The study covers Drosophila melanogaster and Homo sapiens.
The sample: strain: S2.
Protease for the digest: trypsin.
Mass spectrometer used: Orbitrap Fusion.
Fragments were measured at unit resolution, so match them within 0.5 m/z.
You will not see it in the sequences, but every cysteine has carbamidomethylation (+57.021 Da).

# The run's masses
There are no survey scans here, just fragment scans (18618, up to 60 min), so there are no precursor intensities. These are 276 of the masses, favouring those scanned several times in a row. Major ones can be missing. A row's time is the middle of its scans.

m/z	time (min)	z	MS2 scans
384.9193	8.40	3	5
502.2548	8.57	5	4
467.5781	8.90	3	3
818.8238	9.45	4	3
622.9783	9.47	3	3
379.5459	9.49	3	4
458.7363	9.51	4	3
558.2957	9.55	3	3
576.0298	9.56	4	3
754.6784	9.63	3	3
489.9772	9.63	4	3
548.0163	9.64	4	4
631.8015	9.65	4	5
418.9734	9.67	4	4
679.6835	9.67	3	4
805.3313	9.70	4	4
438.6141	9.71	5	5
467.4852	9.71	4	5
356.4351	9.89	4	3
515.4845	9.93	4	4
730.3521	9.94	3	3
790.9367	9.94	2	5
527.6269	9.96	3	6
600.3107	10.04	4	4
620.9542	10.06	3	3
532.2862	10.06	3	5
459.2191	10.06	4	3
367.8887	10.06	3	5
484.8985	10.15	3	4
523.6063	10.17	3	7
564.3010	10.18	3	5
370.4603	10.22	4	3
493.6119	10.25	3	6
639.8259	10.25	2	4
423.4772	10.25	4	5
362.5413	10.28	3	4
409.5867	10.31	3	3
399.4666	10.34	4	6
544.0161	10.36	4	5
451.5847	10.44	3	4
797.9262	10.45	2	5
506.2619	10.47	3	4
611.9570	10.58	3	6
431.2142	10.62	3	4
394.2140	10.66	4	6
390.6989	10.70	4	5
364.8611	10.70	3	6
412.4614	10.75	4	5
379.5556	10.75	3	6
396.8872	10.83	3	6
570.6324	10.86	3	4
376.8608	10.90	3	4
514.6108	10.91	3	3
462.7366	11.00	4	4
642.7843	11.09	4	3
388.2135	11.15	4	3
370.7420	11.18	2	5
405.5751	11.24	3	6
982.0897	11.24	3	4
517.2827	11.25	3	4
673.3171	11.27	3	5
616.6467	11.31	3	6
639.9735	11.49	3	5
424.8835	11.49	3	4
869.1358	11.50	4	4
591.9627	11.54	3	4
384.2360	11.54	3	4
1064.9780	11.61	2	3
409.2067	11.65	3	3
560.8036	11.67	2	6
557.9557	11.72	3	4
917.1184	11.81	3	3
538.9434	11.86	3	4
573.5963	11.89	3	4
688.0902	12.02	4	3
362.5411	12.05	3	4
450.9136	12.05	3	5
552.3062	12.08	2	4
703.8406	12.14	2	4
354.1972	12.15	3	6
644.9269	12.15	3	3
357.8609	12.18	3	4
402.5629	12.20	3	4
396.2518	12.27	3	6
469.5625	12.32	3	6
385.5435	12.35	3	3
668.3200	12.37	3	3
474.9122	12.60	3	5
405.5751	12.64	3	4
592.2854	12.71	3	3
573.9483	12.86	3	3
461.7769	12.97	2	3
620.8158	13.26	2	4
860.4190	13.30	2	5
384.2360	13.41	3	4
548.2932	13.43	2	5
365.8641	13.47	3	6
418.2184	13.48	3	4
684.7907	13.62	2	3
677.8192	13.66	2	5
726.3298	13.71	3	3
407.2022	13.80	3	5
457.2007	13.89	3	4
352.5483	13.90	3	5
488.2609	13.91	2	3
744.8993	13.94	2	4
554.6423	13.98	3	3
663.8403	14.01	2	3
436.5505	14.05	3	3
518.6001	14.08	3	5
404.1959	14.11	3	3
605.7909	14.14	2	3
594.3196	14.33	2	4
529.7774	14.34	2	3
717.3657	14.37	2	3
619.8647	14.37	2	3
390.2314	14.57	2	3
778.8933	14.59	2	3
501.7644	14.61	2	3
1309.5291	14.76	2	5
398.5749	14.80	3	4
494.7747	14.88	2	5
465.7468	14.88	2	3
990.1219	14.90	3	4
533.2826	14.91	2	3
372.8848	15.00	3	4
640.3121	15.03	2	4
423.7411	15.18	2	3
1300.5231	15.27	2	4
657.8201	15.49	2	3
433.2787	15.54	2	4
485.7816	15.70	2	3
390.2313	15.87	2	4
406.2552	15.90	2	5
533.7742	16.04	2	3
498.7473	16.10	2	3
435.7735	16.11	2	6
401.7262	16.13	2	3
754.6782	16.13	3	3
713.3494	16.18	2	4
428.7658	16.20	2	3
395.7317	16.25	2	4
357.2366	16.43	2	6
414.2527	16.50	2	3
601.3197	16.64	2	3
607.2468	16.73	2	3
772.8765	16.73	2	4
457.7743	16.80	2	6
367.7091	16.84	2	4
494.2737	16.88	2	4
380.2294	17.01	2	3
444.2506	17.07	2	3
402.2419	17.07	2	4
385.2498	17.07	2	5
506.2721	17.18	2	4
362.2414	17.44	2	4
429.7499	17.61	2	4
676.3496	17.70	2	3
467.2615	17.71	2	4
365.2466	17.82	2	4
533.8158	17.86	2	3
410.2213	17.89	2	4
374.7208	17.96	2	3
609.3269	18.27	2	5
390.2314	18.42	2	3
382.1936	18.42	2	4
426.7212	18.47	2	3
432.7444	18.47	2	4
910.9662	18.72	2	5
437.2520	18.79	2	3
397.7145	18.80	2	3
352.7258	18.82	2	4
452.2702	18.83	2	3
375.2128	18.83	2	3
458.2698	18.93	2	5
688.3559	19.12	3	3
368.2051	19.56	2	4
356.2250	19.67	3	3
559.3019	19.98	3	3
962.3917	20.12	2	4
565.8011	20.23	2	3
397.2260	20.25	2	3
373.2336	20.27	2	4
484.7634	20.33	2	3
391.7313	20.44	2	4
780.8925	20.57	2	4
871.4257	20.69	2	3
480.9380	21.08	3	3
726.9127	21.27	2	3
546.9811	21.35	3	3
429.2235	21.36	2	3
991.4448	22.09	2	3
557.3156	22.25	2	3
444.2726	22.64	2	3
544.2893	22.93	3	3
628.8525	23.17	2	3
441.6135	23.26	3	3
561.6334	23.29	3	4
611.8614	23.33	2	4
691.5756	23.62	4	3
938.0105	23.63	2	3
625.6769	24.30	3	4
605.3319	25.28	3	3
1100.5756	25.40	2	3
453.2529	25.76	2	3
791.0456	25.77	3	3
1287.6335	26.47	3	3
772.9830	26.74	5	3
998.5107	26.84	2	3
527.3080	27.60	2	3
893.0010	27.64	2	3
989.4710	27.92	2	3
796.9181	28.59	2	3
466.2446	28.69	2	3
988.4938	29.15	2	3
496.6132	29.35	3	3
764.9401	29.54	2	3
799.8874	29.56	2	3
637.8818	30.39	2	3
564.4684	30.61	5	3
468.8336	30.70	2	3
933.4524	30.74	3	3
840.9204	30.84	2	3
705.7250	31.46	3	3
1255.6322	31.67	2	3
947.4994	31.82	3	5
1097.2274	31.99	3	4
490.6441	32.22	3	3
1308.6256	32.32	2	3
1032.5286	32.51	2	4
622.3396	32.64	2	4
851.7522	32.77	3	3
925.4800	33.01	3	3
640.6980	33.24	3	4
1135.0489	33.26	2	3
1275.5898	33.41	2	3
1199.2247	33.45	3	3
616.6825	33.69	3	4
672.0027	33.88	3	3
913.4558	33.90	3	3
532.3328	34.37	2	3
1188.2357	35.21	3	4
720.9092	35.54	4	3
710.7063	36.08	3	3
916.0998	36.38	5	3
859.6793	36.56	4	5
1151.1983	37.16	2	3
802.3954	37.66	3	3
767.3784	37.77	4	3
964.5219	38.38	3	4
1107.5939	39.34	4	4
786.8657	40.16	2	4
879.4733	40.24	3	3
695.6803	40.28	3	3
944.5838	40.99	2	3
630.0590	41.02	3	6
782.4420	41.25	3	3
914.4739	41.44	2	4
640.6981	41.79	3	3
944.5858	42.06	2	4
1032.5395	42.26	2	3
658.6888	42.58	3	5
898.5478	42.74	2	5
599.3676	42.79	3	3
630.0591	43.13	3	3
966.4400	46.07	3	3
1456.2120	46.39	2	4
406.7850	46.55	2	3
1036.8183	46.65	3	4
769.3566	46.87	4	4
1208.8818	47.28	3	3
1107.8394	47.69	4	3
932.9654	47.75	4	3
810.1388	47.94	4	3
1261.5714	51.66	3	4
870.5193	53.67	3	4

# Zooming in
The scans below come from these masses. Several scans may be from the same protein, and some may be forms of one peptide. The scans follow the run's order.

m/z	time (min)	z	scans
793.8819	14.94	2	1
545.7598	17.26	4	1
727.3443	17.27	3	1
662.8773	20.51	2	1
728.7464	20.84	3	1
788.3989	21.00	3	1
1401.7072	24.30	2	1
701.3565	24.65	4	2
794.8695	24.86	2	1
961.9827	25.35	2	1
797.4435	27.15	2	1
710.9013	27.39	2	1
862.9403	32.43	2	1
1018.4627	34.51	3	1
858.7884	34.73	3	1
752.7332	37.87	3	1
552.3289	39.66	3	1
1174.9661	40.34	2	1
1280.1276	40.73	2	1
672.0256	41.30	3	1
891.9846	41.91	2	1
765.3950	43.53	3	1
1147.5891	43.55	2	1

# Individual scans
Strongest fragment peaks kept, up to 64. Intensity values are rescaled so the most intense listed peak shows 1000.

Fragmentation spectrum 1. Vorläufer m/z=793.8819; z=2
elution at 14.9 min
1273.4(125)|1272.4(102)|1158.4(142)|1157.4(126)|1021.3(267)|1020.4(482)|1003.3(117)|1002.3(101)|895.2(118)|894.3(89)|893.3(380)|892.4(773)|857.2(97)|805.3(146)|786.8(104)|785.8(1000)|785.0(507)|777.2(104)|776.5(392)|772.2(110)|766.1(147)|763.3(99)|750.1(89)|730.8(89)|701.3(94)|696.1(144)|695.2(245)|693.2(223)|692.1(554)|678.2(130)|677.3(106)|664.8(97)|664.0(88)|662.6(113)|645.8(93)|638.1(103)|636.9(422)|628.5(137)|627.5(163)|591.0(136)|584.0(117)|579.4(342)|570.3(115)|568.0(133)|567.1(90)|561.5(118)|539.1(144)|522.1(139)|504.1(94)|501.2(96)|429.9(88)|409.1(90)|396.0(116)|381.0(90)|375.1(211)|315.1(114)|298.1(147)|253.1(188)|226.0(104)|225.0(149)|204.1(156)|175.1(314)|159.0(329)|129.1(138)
Likeliest peptide: WQDHQSLTSESLR, 99%
Source protein: LD35215p (Dmel\CG2129, Q9W3J4)
Interpreted peaks: 175.1: y1; 298.1: b2-NH3; 315.1: b2; 375.1: y3; 504.1: y4; 539.1: a4; 567.1: b4; 579.4: y10(2+); 636.9: y11(2+); 678.2: b5-NH3; 692.1: y6; 693.2: y6 iso1; 695.2: b5; 696.1: b5 iso1; 785.0: prec-H2O(2+); 785.8: prec-NH3(2+); 805.3: y7; 892.4: y8; 893.3: y8 iso1; 895.2: b7; 1020.4: y9; 1021.3: y9 iso1; 1157.4: y10; 1272.4: y11

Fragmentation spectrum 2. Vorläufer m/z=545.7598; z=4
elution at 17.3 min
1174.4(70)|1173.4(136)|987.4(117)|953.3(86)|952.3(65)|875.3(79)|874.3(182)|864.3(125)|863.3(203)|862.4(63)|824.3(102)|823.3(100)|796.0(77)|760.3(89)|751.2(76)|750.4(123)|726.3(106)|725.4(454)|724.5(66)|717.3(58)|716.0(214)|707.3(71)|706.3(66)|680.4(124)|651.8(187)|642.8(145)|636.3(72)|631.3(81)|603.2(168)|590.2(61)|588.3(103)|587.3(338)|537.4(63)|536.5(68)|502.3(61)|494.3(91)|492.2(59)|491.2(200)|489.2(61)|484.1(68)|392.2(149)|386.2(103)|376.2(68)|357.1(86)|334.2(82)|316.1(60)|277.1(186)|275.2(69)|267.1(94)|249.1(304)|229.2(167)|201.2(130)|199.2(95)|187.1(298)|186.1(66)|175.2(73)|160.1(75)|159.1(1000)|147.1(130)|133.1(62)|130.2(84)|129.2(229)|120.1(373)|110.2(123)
Likeliest peptide: LLDEHMVQAHGGAACVVCGR, 90%
Source protein: LD35215p (Dmel\CG2129, Q9W3J4)
Interpreted peaks: 110.2: immonium H; 175.2: y1; 199.2: a2; 392.2: y3; 491.2: y4; 492.2: y4 iso1; 587.3: b10(2+); 680.4: b13(2+); 716.0: b14(2+); 750.4: y6; 751.2: y6 iso1; 796.0: b15(2+); 874.3: y8-H2O

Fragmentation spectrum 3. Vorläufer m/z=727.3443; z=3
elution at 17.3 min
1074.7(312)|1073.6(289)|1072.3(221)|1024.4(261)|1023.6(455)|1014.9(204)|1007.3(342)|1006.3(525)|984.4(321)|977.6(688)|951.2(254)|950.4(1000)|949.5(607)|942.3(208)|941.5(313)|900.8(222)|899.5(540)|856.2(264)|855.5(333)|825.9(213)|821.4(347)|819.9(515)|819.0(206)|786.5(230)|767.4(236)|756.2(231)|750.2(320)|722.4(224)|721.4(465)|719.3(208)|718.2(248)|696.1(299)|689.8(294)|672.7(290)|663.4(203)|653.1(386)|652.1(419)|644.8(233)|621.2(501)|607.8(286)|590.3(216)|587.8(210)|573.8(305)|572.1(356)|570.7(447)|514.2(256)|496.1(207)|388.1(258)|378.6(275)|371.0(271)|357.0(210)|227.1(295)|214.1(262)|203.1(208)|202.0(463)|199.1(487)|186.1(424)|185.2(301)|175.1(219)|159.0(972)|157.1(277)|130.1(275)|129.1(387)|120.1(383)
Same neutral mass as scan 2, in a different charge state and at about the same time. The peaks in common include that scan's b10(2+), y1 and y6.
Likeliest peptide: LLDEHMVQAHGGAACVVCGR, 99%
Source protein: LD35215p (Dmel\CG2129, Q9W3J4)
Interpreted peaks: 157.1: y1-H2O; 175.1: y1; 199.1: a2; 214.1: y2-H2O; 227.1: b2; 570.7: y16(3+); 572.1: y11(2+) or y5-H2O; 587.8: b10(2+); 590.3: y5; 644.8: b12(2+); 652.1: y18(3+); 689.8: y19(3+); 750.2: y6; 821.4: y7; 855.5: y16(2+); 949.5: y9; 977.6: y18(2+); 1006.3: y10; 1007.3: y10 iso1

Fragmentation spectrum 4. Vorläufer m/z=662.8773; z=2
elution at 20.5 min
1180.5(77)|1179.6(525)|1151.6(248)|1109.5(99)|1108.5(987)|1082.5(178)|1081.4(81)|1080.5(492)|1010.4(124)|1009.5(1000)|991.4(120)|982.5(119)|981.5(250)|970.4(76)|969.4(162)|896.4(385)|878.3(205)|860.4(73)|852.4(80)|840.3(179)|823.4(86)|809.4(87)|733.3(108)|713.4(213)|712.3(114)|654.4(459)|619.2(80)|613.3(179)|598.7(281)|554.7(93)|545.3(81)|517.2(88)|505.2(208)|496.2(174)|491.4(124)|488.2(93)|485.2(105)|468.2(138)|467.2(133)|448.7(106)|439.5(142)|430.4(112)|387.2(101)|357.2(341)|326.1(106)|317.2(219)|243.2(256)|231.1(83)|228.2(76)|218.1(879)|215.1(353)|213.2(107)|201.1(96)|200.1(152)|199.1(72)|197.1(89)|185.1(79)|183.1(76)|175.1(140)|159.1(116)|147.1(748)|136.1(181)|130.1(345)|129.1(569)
Likeliest peptide: EILEQNIQPIK, 99%
Source protein: DNA ligase (DNAlig3, Q9VG84)
Interpreted peaks: 129.1: y1-H2O; 147.1: y1; 215.1: a2; 243.2: b2; 357.2: y3; 467.2: b4-H2O or y4-H2O; 468.2: y4-NH3 or b4-NH3; 485.2: b4 or y4; 613.3: b5; 712.3: y6; 823.4: b7-NH3 or y7-NH3; 840.3: b7 or y7; 969.4: y8; 970.4: y8 iso1; 1082.5: y9

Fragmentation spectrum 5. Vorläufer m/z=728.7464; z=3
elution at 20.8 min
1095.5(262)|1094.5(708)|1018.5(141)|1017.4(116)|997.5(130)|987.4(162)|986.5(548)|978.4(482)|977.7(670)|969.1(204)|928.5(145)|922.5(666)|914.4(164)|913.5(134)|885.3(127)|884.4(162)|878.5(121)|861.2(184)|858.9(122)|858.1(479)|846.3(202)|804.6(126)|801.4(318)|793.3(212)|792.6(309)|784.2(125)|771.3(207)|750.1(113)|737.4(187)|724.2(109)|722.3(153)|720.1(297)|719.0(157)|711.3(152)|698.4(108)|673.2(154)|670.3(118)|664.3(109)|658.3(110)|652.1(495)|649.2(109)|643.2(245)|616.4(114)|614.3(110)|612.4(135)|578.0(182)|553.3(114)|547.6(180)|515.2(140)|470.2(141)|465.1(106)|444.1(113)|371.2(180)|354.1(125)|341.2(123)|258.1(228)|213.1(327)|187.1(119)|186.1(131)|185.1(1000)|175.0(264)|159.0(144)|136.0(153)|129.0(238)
Likeliest peptide: LVQEIQQNHPLLQQAAVVR, 99%
Source protein: Protein associated with topo II related - 1, isoform A (Patr-1, Q9VEN9)
Interpreted peaks: 175.0: y1; 185.1: a2; 213.1: b2; 258.1: y5(2+); 341.2: b3; 444.1: y4; 470.2: b4; 515.2: y5; 547.6: y10(2+); 616.4: y11(2+); 643.2: y6; 673.2: y12(2+); 698.4: b12-H2O(2+); 711.3: b6; 737.4: y13(2+); 771.3: y7; 801.4: y14(2+); 858.1: y15(2+); 884.4: y8; 922.5: y16(2+); 986.5: y17(2+); 997.5: y9; 1094.5: y10; 1095.5: y10 iso1

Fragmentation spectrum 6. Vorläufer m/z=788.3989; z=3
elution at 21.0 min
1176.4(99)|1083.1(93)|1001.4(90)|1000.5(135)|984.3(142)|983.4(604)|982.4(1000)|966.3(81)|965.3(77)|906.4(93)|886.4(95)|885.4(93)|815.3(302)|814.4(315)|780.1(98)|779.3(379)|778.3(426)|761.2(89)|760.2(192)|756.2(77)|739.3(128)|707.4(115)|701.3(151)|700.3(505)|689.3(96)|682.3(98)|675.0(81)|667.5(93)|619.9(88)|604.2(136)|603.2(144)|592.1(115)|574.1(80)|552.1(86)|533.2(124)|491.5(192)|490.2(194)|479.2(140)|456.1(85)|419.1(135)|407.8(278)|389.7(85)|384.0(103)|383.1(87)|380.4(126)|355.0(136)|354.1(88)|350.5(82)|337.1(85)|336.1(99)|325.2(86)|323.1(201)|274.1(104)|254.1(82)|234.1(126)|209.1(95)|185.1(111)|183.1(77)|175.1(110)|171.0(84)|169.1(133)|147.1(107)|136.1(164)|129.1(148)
Likeliest peptide: HANPLSSAPSSSGSTPAPLNAPFR, 99%
Source protein: Protein associated with topo II related - 1, isoform A (Patr-1, Q9VEN9)
Interpreted peaks: 175.1: y1; 209.1: b2; 323.1: b3; 354.1: b7(2+); 389.7: b8(2+); 407.8: y7(2+); 419.1: y3; 490.2: y4; 533.2: b5; 603.2: b6-NH3; 604.2: y5; 682.3: b15-H2O(2+); 689.3: b7-H2O; 700.3: y6-NH3; 707.4: b7; 760.2: b8-H2O; 761.2: b8-H2O iso1; 778.3: b8; 814.4: y7; 885.4: y8; 965.3: y9-NH3; 982.4: y9; 983.4: y9 iso1

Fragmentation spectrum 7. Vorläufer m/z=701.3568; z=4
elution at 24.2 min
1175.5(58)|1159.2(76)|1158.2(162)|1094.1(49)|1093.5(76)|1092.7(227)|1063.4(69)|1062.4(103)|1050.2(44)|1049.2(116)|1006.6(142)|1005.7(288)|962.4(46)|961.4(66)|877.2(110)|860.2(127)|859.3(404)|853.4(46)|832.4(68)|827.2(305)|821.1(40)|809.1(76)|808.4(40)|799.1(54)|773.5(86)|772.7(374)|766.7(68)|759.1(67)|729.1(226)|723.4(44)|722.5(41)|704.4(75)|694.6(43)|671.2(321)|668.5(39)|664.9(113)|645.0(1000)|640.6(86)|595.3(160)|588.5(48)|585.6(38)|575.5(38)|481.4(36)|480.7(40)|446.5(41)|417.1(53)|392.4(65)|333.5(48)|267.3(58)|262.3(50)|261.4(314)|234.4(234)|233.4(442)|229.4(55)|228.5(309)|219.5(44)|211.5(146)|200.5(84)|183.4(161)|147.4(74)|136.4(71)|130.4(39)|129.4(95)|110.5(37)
Likeliest peptide: INPYMSSPCHVEVILTEKEELVSK, 99%
Source protein: Large ribosomal subunit protein uL22 (RpL17, Q9W3W8)
Interpreted peaks: 136.4: immonium Y; 147.4: y1; 228.5: b2; 333.5: y3; 417.1: y7(2+); 446.5: y4; 481.4: y8(2+); 575.5: y5; 588.5: y10(2+); 645.0: y11(2+); 671.2: y17(3+); 704.4: y6; 729.1: y19(3+); 759.1: y13(2+); 772.7: y20(3+); 827.2: y21(3+); 859.3: y22(3+); 877.2: y15(2+); 1005.7: y17(2+); 1049.2: y18(2+); 1092.7: y19(2+); 1158.2: y20(2+)

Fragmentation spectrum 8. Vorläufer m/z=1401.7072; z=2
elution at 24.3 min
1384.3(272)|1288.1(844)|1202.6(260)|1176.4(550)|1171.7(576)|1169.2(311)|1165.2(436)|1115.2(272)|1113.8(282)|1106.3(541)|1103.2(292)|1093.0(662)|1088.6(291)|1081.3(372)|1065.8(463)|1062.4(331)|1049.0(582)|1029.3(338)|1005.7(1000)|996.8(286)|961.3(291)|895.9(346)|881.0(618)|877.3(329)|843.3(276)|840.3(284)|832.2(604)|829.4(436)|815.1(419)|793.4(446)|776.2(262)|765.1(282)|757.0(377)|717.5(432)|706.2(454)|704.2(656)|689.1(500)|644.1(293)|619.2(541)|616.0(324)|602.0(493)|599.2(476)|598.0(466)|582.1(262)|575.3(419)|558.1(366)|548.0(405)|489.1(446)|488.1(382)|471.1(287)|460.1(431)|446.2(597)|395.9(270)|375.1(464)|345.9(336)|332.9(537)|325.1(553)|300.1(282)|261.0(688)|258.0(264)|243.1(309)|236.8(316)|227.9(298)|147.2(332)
Same neutral mass as scan 7, in a different charge state and at about the same time. Recurring here: scan 7's y4, y5, y6 and y18(2+).
Likeliest peptide: INPYMSSPCHVEVILTEKEELVSK, 99%
Source protein: Large ribosomal subunit protein uL22 (RpL17, Q9W3W8)
Interpreted peaks: 227.9: b2; 325.1: b3; 332.9: y3; 446.2: y4; 460.1: a4; 471.1: b4-NH3; 488.1: b4; 575.3: y5; 619.2: b5; 704.2: y6; 706.2: b6; 765.1: a7; 776.2: b7-NH3; 961.3: y8; 1049.0: y18(2+); 1062.4: y9; 1288.1: y22(2+)

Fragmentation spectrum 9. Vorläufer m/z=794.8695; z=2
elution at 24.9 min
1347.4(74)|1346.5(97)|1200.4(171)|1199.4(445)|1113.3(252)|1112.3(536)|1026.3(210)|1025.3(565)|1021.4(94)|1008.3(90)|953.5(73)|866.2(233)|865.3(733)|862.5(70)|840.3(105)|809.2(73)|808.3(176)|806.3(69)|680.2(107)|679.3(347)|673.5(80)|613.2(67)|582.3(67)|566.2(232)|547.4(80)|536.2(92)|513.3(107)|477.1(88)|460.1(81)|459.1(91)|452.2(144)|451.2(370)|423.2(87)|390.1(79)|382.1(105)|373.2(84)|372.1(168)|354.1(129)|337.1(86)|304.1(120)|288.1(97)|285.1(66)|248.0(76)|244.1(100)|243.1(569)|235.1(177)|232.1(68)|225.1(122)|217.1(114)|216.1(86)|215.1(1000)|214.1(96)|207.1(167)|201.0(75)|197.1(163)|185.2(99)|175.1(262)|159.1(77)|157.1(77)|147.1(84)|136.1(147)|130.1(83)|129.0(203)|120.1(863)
Likeliest peptide: EIFSSCGEIDYIR, 99%
Source protein: FI22814p1 (CG12288-RA, S5NID7)
Interpreted peaks: 120.1: immonium F; 136.1: immonium Y; 157.1: y1-H2O; 175.1: y1; 215.1: a2; 225.1: b2-H2O; 243.1: b2; 288.1: y2; 372.1: b3-H2O; 390.1: b3; 451.2: y3; 452.2: y3 iso1; 459.1: b4-H2O; 477.1: b4; 513.3: y8(2+); 536.2: a5; 566.2: y4; 679.3: y5; 680.2: y5 iso1; 808.3: y6; 809.2: y6 iso1; 865.3: y7; 866.2: y7 iso1; 1008.3: y8-NH3; 1025.3: y8; 1026.3: y8 iso1; 1112.3: y9; 1113.3: y9 iso1; 1199.4: y10; 1200.4: y10 iso1; 1346.5: y11; 1347.4: y11 iso1

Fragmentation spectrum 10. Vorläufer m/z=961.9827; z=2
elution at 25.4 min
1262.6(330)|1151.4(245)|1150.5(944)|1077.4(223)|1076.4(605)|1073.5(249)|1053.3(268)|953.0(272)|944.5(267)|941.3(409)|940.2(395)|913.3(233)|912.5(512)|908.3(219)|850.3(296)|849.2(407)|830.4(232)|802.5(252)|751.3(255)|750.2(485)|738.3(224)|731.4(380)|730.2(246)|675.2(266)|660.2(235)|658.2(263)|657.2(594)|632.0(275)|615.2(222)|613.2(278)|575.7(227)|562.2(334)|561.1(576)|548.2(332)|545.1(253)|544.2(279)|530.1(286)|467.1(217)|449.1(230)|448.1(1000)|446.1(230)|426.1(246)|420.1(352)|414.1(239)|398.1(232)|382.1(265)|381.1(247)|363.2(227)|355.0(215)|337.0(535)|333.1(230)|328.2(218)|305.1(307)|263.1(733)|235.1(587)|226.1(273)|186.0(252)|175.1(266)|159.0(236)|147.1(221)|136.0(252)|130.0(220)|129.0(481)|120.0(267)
Likeliest peptide: unassigned

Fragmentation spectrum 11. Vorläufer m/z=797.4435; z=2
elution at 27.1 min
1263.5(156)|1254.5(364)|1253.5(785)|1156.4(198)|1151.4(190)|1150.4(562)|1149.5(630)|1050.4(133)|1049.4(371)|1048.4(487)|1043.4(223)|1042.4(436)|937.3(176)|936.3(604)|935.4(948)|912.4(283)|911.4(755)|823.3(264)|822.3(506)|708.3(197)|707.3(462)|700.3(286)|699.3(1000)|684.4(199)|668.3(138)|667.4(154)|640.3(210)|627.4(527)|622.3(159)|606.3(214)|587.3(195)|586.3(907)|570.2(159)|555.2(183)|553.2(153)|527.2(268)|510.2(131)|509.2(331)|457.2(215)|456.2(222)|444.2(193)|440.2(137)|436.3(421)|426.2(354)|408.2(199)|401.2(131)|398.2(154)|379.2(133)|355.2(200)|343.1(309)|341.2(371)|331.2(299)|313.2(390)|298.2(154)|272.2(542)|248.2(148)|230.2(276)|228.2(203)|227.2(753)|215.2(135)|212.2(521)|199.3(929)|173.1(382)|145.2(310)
Likeliest peptide: LINPNMLVLGQEPR, 99%
Source protein: 26S proteasome non-ATPase regulatory subunit 14 (Rpn11, Q9V3H2)
Interpreted peaks: 199.3: a2; 227.2: b2; 272.2: y2; 313.2: a3; 341.2: b3; 401.2: y3; 456.2: y8(2+); 586.3: y5; 587.3: y5 iso1; 627.4: y11(2+); 684.4: y12(2+); 699.3: y6; 700.3: y6 iso1; 911.4: y8; 912.4: y8 iso1; 1042.4: y9; 1043.4: y9 iso1; 1156.4: y10; 1253.5: y11; 1254.5: y11 iso1

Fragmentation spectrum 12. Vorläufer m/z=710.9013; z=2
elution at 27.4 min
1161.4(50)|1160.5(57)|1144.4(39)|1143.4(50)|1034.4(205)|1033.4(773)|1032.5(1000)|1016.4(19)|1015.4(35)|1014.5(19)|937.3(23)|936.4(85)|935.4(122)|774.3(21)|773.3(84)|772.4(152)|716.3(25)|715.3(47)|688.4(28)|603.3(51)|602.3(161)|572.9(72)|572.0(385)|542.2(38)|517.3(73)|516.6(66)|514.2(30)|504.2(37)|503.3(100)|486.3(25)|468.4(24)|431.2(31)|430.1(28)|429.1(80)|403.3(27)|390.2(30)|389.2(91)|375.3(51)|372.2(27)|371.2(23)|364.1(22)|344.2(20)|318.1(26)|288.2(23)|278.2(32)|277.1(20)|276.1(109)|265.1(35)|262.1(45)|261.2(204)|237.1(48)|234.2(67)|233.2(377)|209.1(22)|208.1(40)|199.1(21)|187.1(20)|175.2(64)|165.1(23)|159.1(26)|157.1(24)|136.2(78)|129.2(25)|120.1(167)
Likeliest peptide: LFQPYGLVQSIR, 99%
Source protein: FI22814p1 (CG12288-RA, S5NID7)
Interpreted peaks: 120.1: immonium F; 136.2: immonium Y; 157.1: y1-H2O; 175.2: y1; 233.2: a2; 261.2: b2; 288.2: y2; 371.2: b3-H2O; 372.2: b3-NH3; 375.3: y3; 389.2: b3; 390.2: b3 iso1; 503.3: y4; 504.2: y4 iso1; 572.0: y10-H2O(2+); 602.3: y5; 603.3: y5 iso1; 688.4: b6-H2O; 715.3: y6; 716.3: y6 iso1; 772.4: y7; 773.3: y7 iso1; 935.4: y8; 936.4: y8 iso1; 1014.5: y9-H2O; 1015.4: y9-NH3; 1016.4: y9-NH3 iso1; 1032.5: y9; 1033.4: y9 iso1; 1160.5: y10; 1161.4: y10 iso1

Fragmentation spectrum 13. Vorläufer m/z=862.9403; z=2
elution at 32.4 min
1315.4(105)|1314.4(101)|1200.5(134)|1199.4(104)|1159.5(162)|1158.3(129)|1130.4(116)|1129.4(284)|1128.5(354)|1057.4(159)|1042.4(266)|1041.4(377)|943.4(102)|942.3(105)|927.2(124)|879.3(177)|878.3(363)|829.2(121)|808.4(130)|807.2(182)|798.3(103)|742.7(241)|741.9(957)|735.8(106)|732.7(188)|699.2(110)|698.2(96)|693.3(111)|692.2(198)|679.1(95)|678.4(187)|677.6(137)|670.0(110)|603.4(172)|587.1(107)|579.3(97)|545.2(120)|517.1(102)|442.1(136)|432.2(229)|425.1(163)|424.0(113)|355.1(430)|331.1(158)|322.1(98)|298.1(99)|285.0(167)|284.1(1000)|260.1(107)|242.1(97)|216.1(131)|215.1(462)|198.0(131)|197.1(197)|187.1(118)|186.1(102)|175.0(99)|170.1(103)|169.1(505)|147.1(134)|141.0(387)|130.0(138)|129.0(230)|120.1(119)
Likeliest peptide: ELPADASYADFLTAIK, 99%
Source protein: 28S rRNA (cytosine-C(5))-methyltransferase (Nsun5, Q9VDZ4)
Interpreted peaks: 120.1: immonium F; 129.0: y1-H2O; 147.1: y1; 215.1: a2; 242.1: y2-H2O; 260.1: y2; 322.1: b3-H2O; 331.1: y3; 432.2: y4; 545.2: y5; 692.2: y6; 693.3: y6 iso1; 741.9: y14(2+); 798.3: y15(2+); 807.2: y7; 829.2: b8-H2O; 878.3: y8; 879.3: y8 iso1; 1041.4: y9; 1042.4: y9 iso1; 1128.5: y10; 1129.4: y10 iso1; 1199.4: y11; 1314.4: y12

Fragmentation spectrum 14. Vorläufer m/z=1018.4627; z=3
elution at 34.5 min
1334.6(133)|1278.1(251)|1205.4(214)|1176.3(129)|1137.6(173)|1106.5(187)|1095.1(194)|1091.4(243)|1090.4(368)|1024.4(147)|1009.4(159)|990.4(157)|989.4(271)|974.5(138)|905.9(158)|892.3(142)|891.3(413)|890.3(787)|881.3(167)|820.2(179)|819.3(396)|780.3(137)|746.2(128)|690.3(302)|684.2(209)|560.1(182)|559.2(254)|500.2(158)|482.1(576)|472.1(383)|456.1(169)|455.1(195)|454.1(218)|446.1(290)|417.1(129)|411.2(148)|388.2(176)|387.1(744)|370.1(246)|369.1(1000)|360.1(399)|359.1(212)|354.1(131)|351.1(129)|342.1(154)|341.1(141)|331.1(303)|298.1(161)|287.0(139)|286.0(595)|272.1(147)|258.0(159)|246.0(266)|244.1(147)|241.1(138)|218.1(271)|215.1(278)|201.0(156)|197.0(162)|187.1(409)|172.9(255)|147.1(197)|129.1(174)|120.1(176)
Likeliest peptide: DGLTLSDYNEHCSINEDTVAEMLDLAK, 99%
Source protein: 26S proteasome non-ATPase regulatory subunit 14 (Rpn11, Q9V3H2)
Interpreted peaks: 147.1: y1; 172.9: b2; 201.0: y2-NH3; 218.1: y2; 258.0: a3; 286.0: b3; 331.1: y3; 369.1: b4-H2O; 370.1: b4-H2O iso1; 387.1: b4; 388.2: b4 iso1; 446.1: y4; 472.1: a5; 482.1: b5-H2O; 500.2: b5; 559.2: y5; 684.2: b7-H2O; 690.3: y6; 819.3: y7; 820.2: y7 iso1; 890.3: y8; 891.3: y8 iso1; 989.4: y9; 990.4: y9 iso1; 1090.4: y10; 1095.1: y19(2+); 1205.4: y11; 1334.6: y12

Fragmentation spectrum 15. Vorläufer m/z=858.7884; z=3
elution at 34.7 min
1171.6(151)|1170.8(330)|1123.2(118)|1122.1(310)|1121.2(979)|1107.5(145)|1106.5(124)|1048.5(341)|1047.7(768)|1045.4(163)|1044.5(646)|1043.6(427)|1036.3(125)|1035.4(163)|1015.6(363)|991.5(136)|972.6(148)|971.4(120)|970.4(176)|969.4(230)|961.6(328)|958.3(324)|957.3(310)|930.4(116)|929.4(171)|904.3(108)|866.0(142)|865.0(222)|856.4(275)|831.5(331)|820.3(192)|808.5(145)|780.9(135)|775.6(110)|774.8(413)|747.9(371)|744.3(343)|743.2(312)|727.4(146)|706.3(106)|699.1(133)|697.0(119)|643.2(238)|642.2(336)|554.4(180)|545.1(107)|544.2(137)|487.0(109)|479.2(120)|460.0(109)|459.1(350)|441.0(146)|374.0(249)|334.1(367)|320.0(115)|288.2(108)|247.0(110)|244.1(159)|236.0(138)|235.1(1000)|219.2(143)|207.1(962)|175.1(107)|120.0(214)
Likeliest peptide: SFVFGDFLLHVQNIHFENGLLK, 90%
Source protein: LD35215p (Dmel\CG2129, Q9W3J4)
Interpreted peaks: 120.0: immonium F; 207.1: a2; 235.1: b2; 334.1: b3; 479.2: y8(2+); 544.2: y5; 706.3: y12(2+); 747.9: y19(3+); 774.8: y13(2+); 780.9: y20(3+); 820.3: y7; 831.5: y14(2+); 957.3: y8; 961.6: y16(2+); 1047.7: y18(2+); 1121.2: y19(2+); 1170.8: y20(2+)

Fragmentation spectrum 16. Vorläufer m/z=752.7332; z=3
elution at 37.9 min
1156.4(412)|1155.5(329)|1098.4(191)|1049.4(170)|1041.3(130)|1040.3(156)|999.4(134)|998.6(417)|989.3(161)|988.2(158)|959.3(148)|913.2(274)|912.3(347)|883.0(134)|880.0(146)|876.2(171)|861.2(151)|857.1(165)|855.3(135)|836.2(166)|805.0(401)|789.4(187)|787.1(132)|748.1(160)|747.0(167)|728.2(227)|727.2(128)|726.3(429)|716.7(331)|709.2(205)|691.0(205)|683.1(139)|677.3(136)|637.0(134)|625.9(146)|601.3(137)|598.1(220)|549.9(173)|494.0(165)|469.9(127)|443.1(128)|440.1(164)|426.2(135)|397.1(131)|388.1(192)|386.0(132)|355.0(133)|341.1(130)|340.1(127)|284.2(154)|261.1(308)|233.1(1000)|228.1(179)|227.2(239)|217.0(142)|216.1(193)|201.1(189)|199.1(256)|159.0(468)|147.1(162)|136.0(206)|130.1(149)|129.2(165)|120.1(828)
Likeliest peptide: LFSGNEVGALLGWWSLELHK, 99%
Source protein: AT28824p (Pgm2a, Q86NU8)
Interpreted peaks: 120.1: immonium F; 147.1: y1; 159.0: immonium W; 199.1: y3(2+); 233.1: a2; 261.1: b2; 284.2: y2; 397.1: y3; 549.9: y8(2+); 625.9: y10-H2O(2+); 726.3: y6; 727.2: y6 iso1; 805.0: y14(2+); 912.3: y7; 998.6: y18(2+); 1098.4: y8; 1155.5: y9

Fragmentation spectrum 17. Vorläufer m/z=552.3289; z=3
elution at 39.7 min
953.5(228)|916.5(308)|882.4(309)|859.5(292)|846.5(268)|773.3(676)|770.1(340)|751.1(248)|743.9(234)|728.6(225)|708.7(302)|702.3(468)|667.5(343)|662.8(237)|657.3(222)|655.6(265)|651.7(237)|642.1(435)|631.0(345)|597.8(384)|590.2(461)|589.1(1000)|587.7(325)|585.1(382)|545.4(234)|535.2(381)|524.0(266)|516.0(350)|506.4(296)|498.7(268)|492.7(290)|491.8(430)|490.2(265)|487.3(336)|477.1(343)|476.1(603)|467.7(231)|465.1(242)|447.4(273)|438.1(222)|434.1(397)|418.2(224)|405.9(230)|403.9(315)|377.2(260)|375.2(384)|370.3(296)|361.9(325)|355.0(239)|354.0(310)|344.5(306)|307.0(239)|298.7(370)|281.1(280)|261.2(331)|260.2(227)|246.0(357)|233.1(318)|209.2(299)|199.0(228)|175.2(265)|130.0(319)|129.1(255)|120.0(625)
Likeliest peptide: DLKLDALLALITEAR, 99%
Source protein: Protein associated with topo II related - 1, isoform A (Patr-1, Q9VEN9)
Interpreted peaks: 246.0: y2; 375.2: y3; 476.1: y4; 589.1: y5; 702.3: y6; 773.3: y7; 882.4: b8; 953.5: b9

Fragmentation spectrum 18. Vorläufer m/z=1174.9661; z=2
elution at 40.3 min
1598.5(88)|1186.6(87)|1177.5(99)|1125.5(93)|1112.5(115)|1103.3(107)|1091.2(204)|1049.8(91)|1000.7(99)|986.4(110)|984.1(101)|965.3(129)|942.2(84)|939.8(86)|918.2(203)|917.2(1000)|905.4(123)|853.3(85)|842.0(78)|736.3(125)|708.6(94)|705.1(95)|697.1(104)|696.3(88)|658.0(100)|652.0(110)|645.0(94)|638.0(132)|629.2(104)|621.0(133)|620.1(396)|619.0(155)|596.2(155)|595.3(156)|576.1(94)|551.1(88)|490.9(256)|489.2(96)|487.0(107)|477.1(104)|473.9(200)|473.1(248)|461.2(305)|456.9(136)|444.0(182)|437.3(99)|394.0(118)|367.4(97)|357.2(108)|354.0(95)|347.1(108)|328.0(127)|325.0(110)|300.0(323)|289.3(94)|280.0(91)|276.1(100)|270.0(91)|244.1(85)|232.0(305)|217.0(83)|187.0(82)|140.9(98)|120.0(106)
Likeliest peptide: (+42.01)-MDDSFFGFDTNLPDEDGGDGR, 99%
Source protein: Protein associated with topo II related - 1, isoform A (Patr-1, Q9VEN9)
Interpreted peaks: 120.0: immonium F; 232.0: y2; 347.1: y3; 444.0: y5-NH3; 461.2: y5; 473.1: b4-H2O; 490.9: b4; 576.1: y6; 620.1: b5-H2O; 621.0: b5-H2O iso1; 638.0: b5; 705.1: y7; 842.0: b7; 917.2: y9; 918.2: y9 iso1

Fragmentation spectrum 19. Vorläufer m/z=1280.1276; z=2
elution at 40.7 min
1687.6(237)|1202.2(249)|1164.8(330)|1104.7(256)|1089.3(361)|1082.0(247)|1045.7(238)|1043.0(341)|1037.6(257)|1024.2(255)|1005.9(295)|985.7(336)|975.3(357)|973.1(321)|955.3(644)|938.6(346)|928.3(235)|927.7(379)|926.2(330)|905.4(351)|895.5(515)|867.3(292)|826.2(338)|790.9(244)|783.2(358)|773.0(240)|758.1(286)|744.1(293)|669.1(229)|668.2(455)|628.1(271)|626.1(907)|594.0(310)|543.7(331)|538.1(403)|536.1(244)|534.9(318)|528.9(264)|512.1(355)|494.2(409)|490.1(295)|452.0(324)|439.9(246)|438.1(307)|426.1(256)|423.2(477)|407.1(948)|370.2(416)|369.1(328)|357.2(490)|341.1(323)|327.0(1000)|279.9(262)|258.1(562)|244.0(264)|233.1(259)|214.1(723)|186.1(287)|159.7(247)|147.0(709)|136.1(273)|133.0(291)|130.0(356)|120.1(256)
Likeliest peptide: NVLYCQPDSDLTDGIFLALFEK isolated at M+1, 85% / another sequence or form, 15%
Source protein: 28S rRNA (cytosine-C(5))-methyltransferase (Nsun5, Q9VDZ4)
Interpreted peaks: 120.1: immonium F; 136.1: immonium Y; 147.0: y1; 186.1: a2; 214.1: b2; 327.0: b3; 423.2: y3; 490.1: b4; 867.3: y7; 955.3: y17(2+); 1037.6: y9

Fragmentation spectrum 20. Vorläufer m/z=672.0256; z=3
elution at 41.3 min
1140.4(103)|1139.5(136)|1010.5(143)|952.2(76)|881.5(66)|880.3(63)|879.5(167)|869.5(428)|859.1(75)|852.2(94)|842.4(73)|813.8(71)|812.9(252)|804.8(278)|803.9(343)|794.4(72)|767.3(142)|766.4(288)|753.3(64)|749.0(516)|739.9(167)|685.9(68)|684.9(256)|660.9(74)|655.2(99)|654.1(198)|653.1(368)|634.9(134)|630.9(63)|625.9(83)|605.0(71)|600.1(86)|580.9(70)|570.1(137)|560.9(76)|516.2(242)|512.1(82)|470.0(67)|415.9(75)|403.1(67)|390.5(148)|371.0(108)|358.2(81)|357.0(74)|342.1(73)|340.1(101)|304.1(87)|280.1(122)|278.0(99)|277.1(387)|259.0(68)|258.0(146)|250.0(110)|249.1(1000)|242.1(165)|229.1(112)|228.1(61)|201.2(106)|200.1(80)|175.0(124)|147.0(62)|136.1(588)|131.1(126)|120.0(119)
Likeliest peptide: LYLQEVEEMLLHLVER, 99%
Source protein: DNA ligase (DNAlig3, Q9VG84)
Interpreted peaks: 136.1: immonium Y; 175.0: y1; 249.1: a2; 277.1: b2; 304.1: y2; 403.1: y3; 516.2: y4; 570.1: y9(2+); 625.9: y10-H2O(2+); 634.9: y10(2+); 653.1: y5; 654.1: y5 iso1; 739.9: y12-H2O(2+); 749.0: y12(2+); 766.4: y6; 767.3: y6 iso1; 803.9: y13-H2O(2+); 812.9: y13(2+); 869.5: y14(2+); 879.5: y7; 880.3: y7 iso1; 1010.5: y8; 1139.5: y9; 1140.4: y9 iso1

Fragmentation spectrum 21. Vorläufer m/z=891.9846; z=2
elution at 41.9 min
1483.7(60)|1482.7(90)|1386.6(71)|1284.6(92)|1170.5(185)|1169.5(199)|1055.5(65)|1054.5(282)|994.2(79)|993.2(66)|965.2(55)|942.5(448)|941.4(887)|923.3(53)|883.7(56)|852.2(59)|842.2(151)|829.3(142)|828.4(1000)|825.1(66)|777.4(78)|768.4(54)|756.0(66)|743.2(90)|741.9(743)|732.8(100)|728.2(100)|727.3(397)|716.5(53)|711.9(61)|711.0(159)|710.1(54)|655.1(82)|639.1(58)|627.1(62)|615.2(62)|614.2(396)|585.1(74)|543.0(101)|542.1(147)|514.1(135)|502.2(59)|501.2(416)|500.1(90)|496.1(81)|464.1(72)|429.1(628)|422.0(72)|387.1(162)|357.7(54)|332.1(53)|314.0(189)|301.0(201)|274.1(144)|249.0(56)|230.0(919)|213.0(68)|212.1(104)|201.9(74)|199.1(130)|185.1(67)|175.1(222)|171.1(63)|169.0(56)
Likeliest peptide: DNAPTDDILTLINLVR, 99%
Source protein: SD08447p (Dmel\CG12155, Q9W3Q2)
Interpreted peaks: 175.1: y1; 201.9: a2; 212.1: b2-H2O; 230.0: b2; 274.1: y2; 301.0: b3; 387.1: y3; 501.2: y4; 502.2: y4 iso1; 614.2: y5 or b6; 711.0: b7-H2O; 711.9: b7-H2O iso1; 727.3: y6; 728.2: y6 iso1; 732.8: y13-H2O(2+); 741.9: y13(2+); 768.4: y14-H2O(2+); 777.4: y14(2+); 825.1: b8-NH3; 828.4: y7; 829.3: y7 iso1; 842.2: b8; 941.4: y8; 942.5: y8 iso1; 1054.5: y9; 1055.5: y9 iso1; 1169.5: y10 or b11; 1284.6: y11; 1482.7: y13; 1483.7: y13 iso1

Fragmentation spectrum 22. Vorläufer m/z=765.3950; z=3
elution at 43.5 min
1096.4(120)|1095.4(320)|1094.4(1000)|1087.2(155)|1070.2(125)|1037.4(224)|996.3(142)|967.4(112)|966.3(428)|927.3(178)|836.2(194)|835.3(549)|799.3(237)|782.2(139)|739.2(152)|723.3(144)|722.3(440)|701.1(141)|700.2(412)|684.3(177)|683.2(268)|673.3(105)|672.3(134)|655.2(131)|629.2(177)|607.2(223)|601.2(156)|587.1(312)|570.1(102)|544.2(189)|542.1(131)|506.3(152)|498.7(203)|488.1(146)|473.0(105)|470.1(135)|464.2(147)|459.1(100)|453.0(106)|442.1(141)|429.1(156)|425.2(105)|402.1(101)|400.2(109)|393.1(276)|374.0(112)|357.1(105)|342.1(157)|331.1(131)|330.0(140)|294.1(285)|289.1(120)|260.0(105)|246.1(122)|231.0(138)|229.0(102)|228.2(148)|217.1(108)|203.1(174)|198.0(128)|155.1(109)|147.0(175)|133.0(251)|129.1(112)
Likeliest peptide: VMQNNIVQCLGAMLDTIVFK, 99%
Source protein: 26S proteasome non-ATPase regulatory subunit 14 (Rpn11, Q9V3H2)
Interpreted peaks: 147.0: y1; 231.0: b2; 294.1: y2 or b5(2+); 393.1: y3; 473.0: b4; 488.1: y4-H2O; 506.3: y4; 570.1: b5-NH3; 587.1: b5; 607.2: y5; 629.2: b11(2+); 683.2: b6-NH3; 700.2: b6; 701.1: b6 iso1; 722.3: y6; 723.3: y6 iso1; 782.2: b7-NH3; 799.3: b7; 835.3: y7; 836.2: y7 iso1; 927.3: b8; 966.3: y8; 967.4: y8 iso1; 1037.4: y9; 1094.4: y10; 1095.4: y10 iso1

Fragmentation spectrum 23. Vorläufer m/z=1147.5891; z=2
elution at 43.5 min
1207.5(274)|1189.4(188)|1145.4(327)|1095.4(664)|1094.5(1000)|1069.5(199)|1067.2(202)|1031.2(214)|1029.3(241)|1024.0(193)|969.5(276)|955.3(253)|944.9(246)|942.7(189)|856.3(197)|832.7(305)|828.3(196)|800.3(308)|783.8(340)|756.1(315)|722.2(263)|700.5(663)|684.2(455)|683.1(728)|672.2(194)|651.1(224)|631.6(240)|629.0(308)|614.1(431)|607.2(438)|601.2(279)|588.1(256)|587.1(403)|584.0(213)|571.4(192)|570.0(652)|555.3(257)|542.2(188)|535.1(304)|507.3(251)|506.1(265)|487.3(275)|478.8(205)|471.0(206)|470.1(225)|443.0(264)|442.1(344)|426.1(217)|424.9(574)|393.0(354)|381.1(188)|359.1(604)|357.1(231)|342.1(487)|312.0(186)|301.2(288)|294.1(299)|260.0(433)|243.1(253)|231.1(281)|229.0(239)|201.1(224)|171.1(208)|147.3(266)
The same neutral mass as scan 22, in a different charge state and at about the same time. Shared peaks include that scan's b2, b5, y3, y4, y5, y6 and y10.
Likeliest peptide: VMQNNIVQCLGAMLDTIVFK, 99%
Source protein: 26S proteasome non-ATPase regulatory subunit 14 (Rpn11, Q9V3H2)
Interpreted peaks: 231.1: b2; 294.1: y2; 342.1: b3-NH3; 359.1: b3; 393.0: y3; 506.1: y4; 587.1: b5; 607.2: y5; 672.2: a6; 722.2: y6; 1069.5: b9-H2O; 1094.5: y10; 1095.4: y10 iso1; 1207.5: y11

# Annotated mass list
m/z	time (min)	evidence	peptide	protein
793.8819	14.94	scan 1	WQDHQSLTSESLR	LD35215p (Q9W3J4)
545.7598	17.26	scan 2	LLDEHMVQAHGGAACVVCGR	LD35215p (Q9W3J4)
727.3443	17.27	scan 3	LLDEHMVQAHGGAACVVCGR	LD35215p (Q9W3J4)
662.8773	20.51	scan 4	EILEQNIQPIK	DNAlig3
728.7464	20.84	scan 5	LVQEIQQNHPLLQQAAVVR	Patr-1
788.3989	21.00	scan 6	HANPLSSAPSSSGSTPAPLNAPFR	Patr-1
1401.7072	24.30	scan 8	INPYMSSPCHVEVILTEKEELVSK	RpL17
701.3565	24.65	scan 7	INPYMSSPCHVEVILTEKEELVSK	RpL17
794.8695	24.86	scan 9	EIFSSCGEIDYIR	FI22814p1 (S5NID7)
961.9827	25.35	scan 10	unlabelled	-
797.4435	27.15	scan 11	LINPNMLVLGQEPR	Rpn11
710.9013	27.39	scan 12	LFQPYGLVQSIR	FI22814p1 (S5NID7)
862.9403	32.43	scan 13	ELPADASYADFLTAIK	Nsun5
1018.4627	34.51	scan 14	DGLTLSDYNEHCSINEDTVAEMLDLAK	Rpn11
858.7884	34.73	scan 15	SFVFGDFLLHVQNIHFENGLLK	LD35215p (Q9W3J4)
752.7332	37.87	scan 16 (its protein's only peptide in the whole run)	LFSGNEVGALLGWWSLELHK	Pgm2a (rests on one peptide)
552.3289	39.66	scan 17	DLKLDALLALITEAR	Patr-1
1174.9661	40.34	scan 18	(+42.01)-MDDSFFGFDTNLPDEDGGDGR	Patr-1
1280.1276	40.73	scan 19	NVLYCQPDSDLTDGIFLALFEK isolated at M+1	Nsun5
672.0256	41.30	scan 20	LYLQEVEEMLLHLVER	DNAlig3
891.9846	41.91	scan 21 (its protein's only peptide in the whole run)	DNAPTDDILTLINLVR	SD08447p (Q9W3Q2) (rests on one peptide)
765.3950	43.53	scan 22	VMQNNIVQCLGAMLDTIVFK	Rpn11
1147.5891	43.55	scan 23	VMQNNIVQCLGAMLDTIVFK	Rpn11

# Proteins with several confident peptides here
- Scans 1, 2, 3 and 15: 3 peptides of LD35215p (Dmel\CG2129, Q9W3J4). These scans cover residues 40-61, 132-144 and 282-301 of its 465 residues.
- Scans 4 and 20: 2 peptides of DNA ligase (DNAlig3, Q9VG84). These scans cover residues 143-158 and 389-399 of its 806 residues.
- Scans 5, 6, 17 and 18: 4 peptides of Protein associated with topo II related - 1, isoform A (Patr-1, Q9VEN9). These scans cover residues 1-21, 84-107, 442-460 and 950-964 of its 968 residues.
- Scans 9 and 12: 2 peptides of FI22814p1 (CG12288-RA, S5NID7). These scans cover residues 186-197 and 290-302 of its 447 residues.
- Scans 11, 14, 22 and 23: 3 peptides of 26S proteasome non-ATPase regulatory subunit 14 (Rpn11, Q9V3H2). These scans cover residues 160-173, 225-251 and 289-308 of its 308 residues.
- Scans 13 and 19: 2 peptides of 28S rRNA (cytosine-C(5))-methyltransferase (Nsun5, Q9VDZ4). These scans cover residues 156-171 and 405-426 of its 433 residues.